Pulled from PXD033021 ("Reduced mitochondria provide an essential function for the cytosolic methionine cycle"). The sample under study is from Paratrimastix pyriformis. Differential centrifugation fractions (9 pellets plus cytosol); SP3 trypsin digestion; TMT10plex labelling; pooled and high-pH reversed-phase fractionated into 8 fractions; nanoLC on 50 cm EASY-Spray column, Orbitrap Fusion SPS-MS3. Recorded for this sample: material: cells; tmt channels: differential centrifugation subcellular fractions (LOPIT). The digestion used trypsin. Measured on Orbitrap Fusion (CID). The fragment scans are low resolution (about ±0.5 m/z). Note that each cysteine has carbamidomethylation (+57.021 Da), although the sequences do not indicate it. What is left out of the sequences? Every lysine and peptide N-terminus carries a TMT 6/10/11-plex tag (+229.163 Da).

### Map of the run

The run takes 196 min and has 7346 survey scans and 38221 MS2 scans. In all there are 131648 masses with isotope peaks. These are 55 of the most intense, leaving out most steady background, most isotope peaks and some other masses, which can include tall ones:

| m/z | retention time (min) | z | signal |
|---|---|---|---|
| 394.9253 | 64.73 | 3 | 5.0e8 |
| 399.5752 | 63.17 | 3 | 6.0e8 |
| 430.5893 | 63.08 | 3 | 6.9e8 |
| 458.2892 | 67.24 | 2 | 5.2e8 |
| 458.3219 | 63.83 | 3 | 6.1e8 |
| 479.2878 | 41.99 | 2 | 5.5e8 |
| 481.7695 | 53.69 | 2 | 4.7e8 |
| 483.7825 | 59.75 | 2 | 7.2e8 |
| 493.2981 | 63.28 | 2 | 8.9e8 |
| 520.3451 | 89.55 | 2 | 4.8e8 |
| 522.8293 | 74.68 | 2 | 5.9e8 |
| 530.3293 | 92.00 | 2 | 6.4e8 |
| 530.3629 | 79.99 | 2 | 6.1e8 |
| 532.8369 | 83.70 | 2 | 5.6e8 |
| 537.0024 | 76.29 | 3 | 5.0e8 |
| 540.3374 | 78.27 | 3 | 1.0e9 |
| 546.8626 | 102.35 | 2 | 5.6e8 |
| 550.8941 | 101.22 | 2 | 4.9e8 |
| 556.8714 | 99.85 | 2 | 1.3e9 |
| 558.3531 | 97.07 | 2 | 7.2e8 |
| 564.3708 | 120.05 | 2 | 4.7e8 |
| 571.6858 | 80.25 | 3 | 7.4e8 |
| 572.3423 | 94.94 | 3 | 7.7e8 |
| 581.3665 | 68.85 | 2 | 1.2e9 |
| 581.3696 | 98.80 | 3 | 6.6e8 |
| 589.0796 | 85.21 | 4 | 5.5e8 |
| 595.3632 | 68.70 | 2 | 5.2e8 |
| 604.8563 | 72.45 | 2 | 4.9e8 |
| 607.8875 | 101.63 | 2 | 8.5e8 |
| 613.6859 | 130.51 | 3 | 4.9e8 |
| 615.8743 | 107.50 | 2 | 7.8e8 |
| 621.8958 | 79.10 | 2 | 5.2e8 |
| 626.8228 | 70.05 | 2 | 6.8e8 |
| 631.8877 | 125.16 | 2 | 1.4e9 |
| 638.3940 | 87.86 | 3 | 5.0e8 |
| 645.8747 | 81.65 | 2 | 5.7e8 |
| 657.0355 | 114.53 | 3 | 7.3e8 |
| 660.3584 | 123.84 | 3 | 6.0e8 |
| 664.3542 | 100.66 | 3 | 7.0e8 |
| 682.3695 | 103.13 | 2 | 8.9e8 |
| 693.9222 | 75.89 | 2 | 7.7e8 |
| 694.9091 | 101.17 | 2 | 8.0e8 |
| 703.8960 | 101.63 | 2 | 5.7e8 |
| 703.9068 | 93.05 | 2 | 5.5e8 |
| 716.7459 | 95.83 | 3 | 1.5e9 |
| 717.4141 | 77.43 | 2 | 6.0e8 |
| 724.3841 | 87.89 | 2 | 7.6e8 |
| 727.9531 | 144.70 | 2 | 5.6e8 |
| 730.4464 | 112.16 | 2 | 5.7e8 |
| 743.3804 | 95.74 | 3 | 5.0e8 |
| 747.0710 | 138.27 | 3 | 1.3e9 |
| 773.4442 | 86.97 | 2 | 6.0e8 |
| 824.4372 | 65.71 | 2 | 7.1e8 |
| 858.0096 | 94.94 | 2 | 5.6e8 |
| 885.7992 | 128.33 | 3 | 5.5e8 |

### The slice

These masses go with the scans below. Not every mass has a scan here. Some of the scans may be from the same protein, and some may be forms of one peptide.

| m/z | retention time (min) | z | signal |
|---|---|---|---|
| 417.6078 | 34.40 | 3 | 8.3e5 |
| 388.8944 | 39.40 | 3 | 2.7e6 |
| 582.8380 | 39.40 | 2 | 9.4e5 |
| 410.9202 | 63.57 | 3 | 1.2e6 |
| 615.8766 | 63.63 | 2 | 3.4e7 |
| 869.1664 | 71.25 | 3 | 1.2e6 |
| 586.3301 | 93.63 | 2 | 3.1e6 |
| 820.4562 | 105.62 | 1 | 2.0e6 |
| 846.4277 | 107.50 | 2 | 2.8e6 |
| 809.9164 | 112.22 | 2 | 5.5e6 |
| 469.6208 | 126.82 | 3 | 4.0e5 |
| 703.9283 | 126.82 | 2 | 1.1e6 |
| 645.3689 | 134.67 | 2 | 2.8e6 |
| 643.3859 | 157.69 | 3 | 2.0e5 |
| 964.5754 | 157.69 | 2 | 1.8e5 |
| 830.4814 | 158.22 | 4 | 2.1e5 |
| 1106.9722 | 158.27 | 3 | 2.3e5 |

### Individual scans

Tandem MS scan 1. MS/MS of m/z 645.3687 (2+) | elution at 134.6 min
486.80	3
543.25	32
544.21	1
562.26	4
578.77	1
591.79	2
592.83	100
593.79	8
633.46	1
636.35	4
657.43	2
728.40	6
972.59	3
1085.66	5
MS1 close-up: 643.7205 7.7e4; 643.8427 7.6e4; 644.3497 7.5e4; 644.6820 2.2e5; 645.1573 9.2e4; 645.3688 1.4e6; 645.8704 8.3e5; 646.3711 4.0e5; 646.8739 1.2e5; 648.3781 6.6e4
Ion assignments: 562.26 is y5, 636.35 is parent-H2O++, 657.43 is b4, 728.40 is b5, 972.59 is b7, 1085.66 is b8
Peptide matches:
- LQGEAPFLVS (fairly confident, 90%)
Protein: Ribosome production factor 1 (PAPYR_6219, A0ABQ8UI52)

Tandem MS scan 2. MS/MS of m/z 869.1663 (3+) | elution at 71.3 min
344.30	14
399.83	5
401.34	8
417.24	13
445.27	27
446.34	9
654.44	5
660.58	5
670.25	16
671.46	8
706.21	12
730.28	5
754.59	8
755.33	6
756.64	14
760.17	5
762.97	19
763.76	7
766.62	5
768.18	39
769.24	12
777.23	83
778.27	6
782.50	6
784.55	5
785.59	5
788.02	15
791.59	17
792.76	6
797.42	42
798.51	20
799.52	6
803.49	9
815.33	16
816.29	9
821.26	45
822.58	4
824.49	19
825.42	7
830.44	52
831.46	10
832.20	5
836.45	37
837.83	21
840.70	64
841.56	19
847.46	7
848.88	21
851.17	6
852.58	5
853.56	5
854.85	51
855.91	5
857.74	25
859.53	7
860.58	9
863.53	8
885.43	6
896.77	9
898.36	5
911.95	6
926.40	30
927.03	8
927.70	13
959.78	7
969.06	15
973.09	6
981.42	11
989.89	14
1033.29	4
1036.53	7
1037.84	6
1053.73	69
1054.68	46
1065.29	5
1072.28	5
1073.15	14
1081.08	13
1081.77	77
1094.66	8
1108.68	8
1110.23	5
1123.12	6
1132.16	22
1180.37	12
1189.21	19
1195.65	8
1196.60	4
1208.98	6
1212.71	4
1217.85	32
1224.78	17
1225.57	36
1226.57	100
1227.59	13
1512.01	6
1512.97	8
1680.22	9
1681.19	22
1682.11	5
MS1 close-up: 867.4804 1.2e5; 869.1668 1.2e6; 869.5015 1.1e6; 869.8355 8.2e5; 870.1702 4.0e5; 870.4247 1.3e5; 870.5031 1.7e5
Ion assignments: 344.30 is b1, 417.24 is a2, 445.27 is b2, 446.34 is b2 13C, 670.25 is b4, 706.21 is y11++, 756.64 is y12++, 766.62 is y7-H2O, 768.18 is b17+++ or b10-H2O++, 777.23 is b10++, 784.55 is y7, 797.42 is b18+++, 830.44 is b19+++, 840.70 is y14++, 885.43 is y8, 926.40 is b6, 989.89 is b14++, 1053.73 is y10, 1054.68 is y10 13C, 1081.08 is y18++, 1094.66 is b8 or b16++, 1195.65 is b9, 1196.60 is b9 13C, 1512.01 is y12, 1680.22 is y14
Peptide matches:
- NTPQQQPATKPATRPLNSVV (confident, 99%)
Protein: Ribosome production factor 1 (PAPYR_6219, A0ABQ8UI52)

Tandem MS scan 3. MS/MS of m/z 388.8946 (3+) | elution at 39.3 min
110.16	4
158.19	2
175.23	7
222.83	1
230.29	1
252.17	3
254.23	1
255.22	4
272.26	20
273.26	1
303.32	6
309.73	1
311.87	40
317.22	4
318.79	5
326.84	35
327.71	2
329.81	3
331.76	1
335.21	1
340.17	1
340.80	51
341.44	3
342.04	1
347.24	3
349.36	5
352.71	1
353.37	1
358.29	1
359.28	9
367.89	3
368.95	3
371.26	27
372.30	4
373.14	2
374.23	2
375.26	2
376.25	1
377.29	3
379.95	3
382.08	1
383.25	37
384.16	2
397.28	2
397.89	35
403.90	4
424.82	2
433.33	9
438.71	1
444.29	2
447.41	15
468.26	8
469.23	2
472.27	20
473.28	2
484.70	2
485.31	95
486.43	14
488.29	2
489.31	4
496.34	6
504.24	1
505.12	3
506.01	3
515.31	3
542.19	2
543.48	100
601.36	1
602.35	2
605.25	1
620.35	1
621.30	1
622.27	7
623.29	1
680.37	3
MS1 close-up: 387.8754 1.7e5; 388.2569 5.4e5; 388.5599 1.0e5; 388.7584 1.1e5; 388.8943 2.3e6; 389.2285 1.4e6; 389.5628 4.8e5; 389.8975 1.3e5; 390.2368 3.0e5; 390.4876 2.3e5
Ion assignments: 110.16 is H immonium, 175.23 is y1, 255.22 is y2-NH3, 272.26 is y2, 311.87 is y5++, 340.80 is b4++, 347.24 is y6++, 359.28 is b1, 371.26 is y3, 372.30 is y3 13C, 383.25 is parent-H2O+++, 397.89 is b5++, 403.90 is y7++, 447.41 is b6++, 472.27 is b2, 473.28 is b2 13C, 485.31 is y4, 486.43 is y4 13C, 515.31 is a3, 543.48 is b3, 622.27 is y5, 623.29 is y5 13C, 680.37 is b4
Peptide matches:
- EIAHNVPR (confident, 99%)
Protein: Ribosome production factor 1 (PAPYR_6219, A0ABQ8UI52)

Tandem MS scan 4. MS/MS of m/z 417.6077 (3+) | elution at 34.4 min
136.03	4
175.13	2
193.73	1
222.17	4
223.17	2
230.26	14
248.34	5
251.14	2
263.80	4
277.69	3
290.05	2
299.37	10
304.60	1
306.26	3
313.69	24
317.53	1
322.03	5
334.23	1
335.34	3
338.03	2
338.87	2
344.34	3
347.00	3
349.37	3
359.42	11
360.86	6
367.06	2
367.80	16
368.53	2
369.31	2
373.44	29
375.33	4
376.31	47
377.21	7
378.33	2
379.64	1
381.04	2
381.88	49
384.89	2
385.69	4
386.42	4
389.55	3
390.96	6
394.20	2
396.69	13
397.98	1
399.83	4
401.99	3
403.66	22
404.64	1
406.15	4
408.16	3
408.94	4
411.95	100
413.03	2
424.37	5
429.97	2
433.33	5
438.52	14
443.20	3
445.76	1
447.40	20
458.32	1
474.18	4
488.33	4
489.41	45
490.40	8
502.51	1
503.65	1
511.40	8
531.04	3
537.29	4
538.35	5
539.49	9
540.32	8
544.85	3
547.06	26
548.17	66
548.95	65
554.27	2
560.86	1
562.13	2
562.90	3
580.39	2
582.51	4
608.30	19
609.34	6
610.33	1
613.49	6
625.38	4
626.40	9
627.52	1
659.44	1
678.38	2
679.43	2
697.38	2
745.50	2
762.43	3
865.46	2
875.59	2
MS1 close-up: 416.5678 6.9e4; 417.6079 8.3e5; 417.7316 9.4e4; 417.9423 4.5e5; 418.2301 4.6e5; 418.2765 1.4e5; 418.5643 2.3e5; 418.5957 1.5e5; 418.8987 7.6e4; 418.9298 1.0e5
Ion assignments: 313.69 is b4++ or y3++, 349.37 is y4++, 359.42 is y1-NH3, 376.31 is y1, 377.21 is y1 13C, 381.88 is b5++, 384.89 is y5++, 386.42 is b1, 411.95 is parent-H2O+++, 433.33 is y6++, 438.52 is b6++, 489.41 is y2, 490.40 is y2 13C, 608.30 is y3-H2O or b4-NH3, 625.38 is b4, 626.40 is y3, 627.52 is y3 13C, 762.43 is b5
Peptide matches:
- RPAAHIK (confident, 99%)
Protein: Ribosome production factor 1 (PAPYR_6219, A0ABQ8UI52)

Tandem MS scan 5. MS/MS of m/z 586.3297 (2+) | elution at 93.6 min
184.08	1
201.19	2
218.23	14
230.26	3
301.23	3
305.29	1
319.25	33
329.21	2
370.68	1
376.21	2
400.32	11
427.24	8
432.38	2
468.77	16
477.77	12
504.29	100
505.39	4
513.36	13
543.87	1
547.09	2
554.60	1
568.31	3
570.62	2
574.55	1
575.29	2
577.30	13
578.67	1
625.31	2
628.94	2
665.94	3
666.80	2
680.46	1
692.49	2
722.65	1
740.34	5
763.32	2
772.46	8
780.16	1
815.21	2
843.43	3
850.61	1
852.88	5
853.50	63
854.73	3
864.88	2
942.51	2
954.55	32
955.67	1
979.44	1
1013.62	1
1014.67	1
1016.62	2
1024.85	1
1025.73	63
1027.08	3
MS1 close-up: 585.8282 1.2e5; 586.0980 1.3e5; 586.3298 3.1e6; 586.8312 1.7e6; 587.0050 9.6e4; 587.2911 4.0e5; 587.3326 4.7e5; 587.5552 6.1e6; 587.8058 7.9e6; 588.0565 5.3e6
Ion assignments: 218.23 is y2, 301.23 is y3-H2O, 319.25 is y3, 400.32 is b2, 432.38 is y4, 577.30 is parent-H2O++, 625.31 is b4, 740.34 is b5, 772.46 is y7, 853.50 is b6, 954.55 is b7, 955.67 is b7 13C, 1025.73 is b8
Peptide matches:
- GLPQDITAQ (confident, 99%)
Protein: Ribosome production factor 1 (PAPYR_6219, A0ABQ8UI52)

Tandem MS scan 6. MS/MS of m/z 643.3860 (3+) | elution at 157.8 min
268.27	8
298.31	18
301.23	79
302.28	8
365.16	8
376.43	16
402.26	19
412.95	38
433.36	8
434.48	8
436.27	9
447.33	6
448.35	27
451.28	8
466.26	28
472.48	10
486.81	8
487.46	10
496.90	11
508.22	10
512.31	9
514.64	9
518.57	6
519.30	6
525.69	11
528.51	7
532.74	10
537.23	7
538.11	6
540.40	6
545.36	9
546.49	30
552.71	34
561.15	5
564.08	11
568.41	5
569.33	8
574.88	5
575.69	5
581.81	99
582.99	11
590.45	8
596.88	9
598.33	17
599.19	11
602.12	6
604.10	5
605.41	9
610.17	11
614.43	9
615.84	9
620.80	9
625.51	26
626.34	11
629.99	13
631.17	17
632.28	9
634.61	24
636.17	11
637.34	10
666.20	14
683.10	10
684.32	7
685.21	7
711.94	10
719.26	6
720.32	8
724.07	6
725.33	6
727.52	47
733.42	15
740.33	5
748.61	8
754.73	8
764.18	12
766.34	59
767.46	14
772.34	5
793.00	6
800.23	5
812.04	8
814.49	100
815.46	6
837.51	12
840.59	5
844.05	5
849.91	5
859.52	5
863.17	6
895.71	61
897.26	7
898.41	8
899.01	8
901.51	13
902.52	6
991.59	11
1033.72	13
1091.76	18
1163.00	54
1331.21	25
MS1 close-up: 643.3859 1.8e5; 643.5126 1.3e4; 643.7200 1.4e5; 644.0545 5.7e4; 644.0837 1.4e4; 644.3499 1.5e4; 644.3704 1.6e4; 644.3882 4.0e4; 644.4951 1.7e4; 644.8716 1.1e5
Ion assignments: 301.23 is y3, 402.26 is y4, 412.95 is b6++, 546.49 is b9++, 581.81 is b10++, 598.33 is y6, 614.43 is b4, 666.20 is b12++, 727.52 is b5, 764.18 is b14++, 766.34 is y8, 767.46 is y8 13C, 814.49 is b15++, 837.51 is y9, 863.17 is b16++, 895.71 is b7, 1033.72 is y11, 1091.76 is b9
Peptide matches:
- LTLGLPAPVAPAPVTPAN (fairly confident, 90%)
Protein: Ribosome production factor 1 (PAPYR_6219, A0ABQ8UI52)

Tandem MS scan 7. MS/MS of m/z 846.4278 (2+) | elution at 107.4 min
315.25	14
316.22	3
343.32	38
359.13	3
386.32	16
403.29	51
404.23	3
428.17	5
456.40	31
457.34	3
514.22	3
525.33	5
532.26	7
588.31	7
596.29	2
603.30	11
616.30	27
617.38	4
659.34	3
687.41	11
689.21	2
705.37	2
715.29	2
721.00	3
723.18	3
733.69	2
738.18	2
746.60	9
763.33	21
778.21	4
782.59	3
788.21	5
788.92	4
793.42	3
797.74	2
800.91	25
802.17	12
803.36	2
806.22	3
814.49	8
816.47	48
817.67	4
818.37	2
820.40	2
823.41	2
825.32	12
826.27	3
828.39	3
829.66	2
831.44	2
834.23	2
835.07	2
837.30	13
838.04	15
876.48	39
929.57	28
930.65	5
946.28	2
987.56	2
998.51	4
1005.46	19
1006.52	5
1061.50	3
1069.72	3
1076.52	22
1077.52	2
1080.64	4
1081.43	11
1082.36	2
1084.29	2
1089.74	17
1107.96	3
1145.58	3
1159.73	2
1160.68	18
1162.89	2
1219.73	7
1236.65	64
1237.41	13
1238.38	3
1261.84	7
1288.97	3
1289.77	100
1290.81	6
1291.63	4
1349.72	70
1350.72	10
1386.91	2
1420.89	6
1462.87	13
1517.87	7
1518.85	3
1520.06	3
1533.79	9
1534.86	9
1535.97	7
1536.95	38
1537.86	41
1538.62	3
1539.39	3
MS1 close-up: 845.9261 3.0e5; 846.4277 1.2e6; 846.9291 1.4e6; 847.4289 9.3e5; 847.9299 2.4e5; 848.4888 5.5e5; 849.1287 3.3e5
Ion assignments: 315.25 is a1, 343.32 is b1, 386.32 is y3-NH3, 403.29 is y3, 404.23 is y3 13C, 456.40 is b2, 457.34 is b2 13C, 514.22 is y4-H2O, 532.26 is y4, 603.30 is y5, 616.30 is b3, 617.38 is b3 13C, 687.41 is b4, 763.33 is y6, 816.47 is b5, 837.30 is parent-H2O++, 876.48 is y7, 929.57 is b6, 930.65 is b6 13C, 987.56 is y8-H2O, 1005.46 is y8, 1006.52 is y8 13C, 1076.52 is y9, 1077.52 is y9 13C, 1089.74 is b7, 1160.68 is b8, 1236.65 is y10, 1289.77 is b9, 1290.81 is b9 13C, 1349.72 is y11, 1350.72 is y11 13C, 1517.87 is b11, 1518.85 is b11 13C
Peptide matches:
- LICAELCAEPMR (confident, 99%)
Protein: Ribosome production factor 1 (PAPYR_6219, A0ABQ8UI52)

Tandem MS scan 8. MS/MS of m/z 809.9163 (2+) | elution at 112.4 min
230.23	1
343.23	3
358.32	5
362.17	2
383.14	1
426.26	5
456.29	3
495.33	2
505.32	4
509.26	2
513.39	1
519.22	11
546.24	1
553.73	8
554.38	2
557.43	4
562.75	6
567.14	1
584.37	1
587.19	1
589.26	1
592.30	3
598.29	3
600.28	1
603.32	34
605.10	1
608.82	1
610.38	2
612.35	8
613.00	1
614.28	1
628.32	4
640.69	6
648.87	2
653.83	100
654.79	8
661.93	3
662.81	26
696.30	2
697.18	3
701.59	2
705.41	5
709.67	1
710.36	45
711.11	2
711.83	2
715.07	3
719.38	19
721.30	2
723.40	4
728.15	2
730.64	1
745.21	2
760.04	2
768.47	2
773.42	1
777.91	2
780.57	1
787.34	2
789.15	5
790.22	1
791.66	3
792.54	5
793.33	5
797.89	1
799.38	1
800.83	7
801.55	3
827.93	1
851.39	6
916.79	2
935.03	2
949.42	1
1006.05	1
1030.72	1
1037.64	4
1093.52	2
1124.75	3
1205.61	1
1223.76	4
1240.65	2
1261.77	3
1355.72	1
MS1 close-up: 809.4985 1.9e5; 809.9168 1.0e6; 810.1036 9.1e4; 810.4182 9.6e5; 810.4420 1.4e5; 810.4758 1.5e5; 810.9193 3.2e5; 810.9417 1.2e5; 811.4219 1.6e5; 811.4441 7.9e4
Ion assignments: 358.32 is b1, 519.22 is b6++, 553.73 is b7-H2O++, 592.30 is b3, 603.32 is b8-H2O++, 612.35 is b8++, 653.83 is b9-H2O++, 662.81 is b9++, 705.41 is b4-H2O, 710.36 is b10-H2O++, 719.38 is b10++, 723.40 is b4, 851.39 is b5, 1037.64 is b6, 1124.75 is b7, 1223.76 is b8, 1261.77 is y10
Peptide matches:
- QPHMQWSVTLY (confident, 99%)
Protein: Ribosome production factor 1 (PAPYR_6219, A0ABQ8UI52)

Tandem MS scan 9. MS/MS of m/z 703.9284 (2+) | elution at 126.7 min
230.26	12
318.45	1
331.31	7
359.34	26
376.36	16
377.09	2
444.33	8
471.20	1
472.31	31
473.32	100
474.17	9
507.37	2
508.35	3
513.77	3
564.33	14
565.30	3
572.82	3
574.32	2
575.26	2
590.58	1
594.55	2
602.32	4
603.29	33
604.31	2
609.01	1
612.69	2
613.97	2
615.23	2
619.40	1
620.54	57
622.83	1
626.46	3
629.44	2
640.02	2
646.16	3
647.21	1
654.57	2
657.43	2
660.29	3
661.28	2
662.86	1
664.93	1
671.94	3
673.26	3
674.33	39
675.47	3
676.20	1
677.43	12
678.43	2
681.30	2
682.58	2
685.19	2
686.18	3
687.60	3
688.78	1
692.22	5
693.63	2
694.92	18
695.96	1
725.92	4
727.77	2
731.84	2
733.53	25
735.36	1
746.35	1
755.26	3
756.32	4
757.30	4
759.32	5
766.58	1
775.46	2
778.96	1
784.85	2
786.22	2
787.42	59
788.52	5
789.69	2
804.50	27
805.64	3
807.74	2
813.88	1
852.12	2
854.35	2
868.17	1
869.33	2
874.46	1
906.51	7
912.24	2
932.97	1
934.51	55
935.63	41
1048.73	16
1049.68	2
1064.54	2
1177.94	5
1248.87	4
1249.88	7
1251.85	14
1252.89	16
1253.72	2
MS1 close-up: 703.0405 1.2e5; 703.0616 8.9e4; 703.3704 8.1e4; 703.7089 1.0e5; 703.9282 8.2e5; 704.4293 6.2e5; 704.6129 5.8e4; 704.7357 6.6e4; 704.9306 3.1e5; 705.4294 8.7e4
Ion assignments: 331.31 is a1, 359.34 is b1 or y1-NH3, 376.36 is y1, 444.33 is a2, 472.31 is b2, 473.32 is y2, 474.17 is y2 13C, 575.26 is a3, 602.32 is y3-H2O, 603.29 is b3, 604.31 is b3 13C, 620.54 is y3, 674.33 is b4, 675.47 is b4 13C, 694.92 is parent-H2O++, 733.53 is y4, 787.42 is b5, 788.52 is b5 13C, 804.50 is y5, 805.64 is y5 13C, 906.51 is a6, 934.51 is b6, 1048.73 is y7, 1049.68 is y7 13C
Peptide matches:
- EIMALFPK (confident, 99%)
Protein: Ribosome production factor 1 (PAPYR_6219, A0ABQ8UI52)

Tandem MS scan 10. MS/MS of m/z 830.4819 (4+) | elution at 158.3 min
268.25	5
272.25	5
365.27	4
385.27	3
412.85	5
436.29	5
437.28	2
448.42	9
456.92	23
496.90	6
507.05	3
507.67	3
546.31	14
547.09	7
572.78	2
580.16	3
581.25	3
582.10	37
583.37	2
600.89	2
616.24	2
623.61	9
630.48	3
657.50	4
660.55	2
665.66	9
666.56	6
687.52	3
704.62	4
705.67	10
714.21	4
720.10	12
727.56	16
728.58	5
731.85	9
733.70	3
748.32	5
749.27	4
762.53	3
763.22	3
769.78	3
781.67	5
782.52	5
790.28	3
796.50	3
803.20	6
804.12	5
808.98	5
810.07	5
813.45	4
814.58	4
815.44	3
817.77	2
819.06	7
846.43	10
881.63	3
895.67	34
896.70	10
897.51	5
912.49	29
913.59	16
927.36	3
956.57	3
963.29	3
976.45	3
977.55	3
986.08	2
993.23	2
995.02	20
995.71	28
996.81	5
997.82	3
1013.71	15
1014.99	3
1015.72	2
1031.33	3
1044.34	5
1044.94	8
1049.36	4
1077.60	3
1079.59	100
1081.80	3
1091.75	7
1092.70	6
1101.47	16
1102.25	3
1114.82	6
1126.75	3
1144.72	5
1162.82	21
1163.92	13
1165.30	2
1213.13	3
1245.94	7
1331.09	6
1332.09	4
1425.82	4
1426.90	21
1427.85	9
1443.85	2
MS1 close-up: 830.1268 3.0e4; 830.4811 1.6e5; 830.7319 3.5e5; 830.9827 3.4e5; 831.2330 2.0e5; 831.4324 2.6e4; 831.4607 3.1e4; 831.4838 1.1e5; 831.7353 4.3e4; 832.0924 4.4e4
Compared with scan 6, this peptide measures about 1390.76 Da heavier. The peaks in common include scan 6's b5, b7, b9 and b10++.
Ion assignments: 385.27 is y3-NH3, 456.92 is y8++, 582.10 is b10++, 687.52 is y6, 705.67 is y13++, 727.56 is b5, 728.58 is b5 13C, 846.43 is y16++, 895.67 is b7, 896.70 is b7 13C, 912.49 is y8, 913.59 is y8 13C, 995.02 is y19++, 1013.71 is y9, 1091.75 is b9, 1092.70 is b9 13C, 1114.82 is y22++, 1126.75 is y10, 1162.82 is b10, 1163.92 is b10 13C
Peptide matches:
- LTLGLPAPVAPAPVTPANPDAITPQATLNLR (confident, 99%)
Protein: Ribosome production factor 1 (PAPYR_6219, A0ABQ8UI52)

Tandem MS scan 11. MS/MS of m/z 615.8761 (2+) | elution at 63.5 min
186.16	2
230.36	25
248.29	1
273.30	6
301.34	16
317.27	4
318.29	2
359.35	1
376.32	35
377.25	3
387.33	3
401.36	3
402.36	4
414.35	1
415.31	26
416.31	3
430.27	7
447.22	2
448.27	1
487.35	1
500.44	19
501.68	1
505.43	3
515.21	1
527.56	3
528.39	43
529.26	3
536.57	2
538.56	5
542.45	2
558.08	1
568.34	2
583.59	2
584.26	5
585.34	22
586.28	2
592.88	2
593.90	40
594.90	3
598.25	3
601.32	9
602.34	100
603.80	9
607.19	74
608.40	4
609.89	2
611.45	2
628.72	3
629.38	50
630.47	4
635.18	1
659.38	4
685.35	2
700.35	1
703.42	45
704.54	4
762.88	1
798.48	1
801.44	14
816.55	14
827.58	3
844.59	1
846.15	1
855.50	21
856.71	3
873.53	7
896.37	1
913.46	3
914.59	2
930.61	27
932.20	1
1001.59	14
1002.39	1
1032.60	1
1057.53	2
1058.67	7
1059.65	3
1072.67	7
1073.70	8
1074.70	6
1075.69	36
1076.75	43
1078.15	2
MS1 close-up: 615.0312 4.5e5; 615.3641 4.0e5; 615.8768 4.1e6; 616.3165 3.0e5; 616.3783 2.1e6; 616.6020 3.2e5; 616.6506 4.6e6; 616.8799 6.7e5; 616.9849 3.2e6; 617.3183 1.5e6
Ion assignments: 273.30 is a1, 301.34 is b1, 376.32 is y1, 377.25 is y1 13C, 387.33 is a2, 415.31 is b2, 416.31 is b2 13C, 500.44 is a3, 505.43 is y2, 528.39 is b3, 529.26 is b3 13C, 585.34 is y3-NH3, 586.28 is y3-NH3 13C, 602.34 is y3, 607.19 is parent-H2O++, 611.45 is b4-H2O, 629.38 is b4, 630.47 is b4 13C, 703.42 is y4, 704.54 is y4 13C, 816.55 is y5, 827.58 is a6, 855.50 is b6, 913.46 is y6-NH3, 914.59 is y6-NH3 13C, 930.61 is y6
Peptide matches:
- ANLTPEK (confident, 99%)
Protein: Ribosome production factor 1 (PAPYR_6219, A0ABQ8UI52)

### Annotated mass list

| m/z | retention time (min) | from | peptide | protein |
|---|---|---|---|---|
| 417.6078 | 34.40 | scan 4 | RPAAHIK | Ribosome production factor 1 (A0ABQ8UI52) |
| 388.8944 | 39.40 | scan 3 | EIAHNVPR | Ribosome production factor 1 (A0ABQ8UI52) |
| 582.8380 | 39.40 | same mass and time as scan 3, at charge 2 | EIAHNVPR | Ribosome production factor 1 (A0ABQ8UI52) |
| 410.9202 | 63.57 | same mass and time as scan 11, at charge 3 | ANLTPEK | Ribosome production factor 1 (A0ABQ8UI52) |
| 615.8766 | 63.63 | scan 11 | ANLTPEK | Ribosome production factor 1 (A0ABQ8UI52) |
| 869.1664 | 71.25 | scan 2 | NTPQQQPATKPATRPLNSVV | Ribosome production factor 1 (A0ABQ8UI52) |
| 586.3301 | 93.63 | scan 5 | GLPQDITAQ | Ribosome production factor 1 (A0ABQ8UI52) |
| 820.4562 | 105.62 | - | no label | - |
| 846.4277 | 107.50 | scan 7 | LICAELCAEPMR | Ribosome production factor 1 (A0ABQ8UI52) |
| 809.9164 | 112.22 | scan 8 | QPHMQWSVTLY | Ribosome production factor 1 (A0ABQ8UI52) |
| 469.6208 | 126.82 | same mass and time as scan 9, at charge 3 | EIMALFPK | Ribosome production factor 1 (A0ABQ8UI52) |
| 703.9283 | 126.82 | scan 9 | EIMALFPK | Ribosome production factor 1 (A0ABQ8UI52) |
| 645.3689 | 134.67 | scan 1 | LQGEAPFLVS | Ribosome production factor 1 (A0ABQ8UI52) |
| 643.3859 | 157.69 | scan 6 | LTLGLPAPVAPAPVTPAN | Ribosome production factor 1 (A0ABQ8UI52) |
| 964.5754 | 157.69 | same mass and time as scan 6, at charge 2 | LTLGLPAPVAPAPVTPAN | Ribosome production factor 1 (A0ABQ8UI52) |
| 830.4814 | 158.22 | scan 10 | LTLGLPAPVAPAPVTPANPDAITPQATLNLR | Ribosome production factor 1 (A0ABQ8UI52) |
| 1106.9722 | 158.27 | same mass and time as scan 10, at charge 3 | LTLGLPAPVAPAPVTPANPDAITPQATLNLR | Ribosome production factor 1 (A0ABQ8UI52) |

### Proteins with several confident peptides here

- Scans 1, 2, 3, 4, 5, 6, 7, 8, 9, 10 and 11: 11 peptides of Ribosome production factor 1 (PAPYR_6219, A0ABQ8UI52). These scans cover residues 1016-1039, 1080-1110, 1117-1124, 1176-1182, 1349-1359, 1396-1407, 1410-1429 and 1447-1456 of its 1488 residues.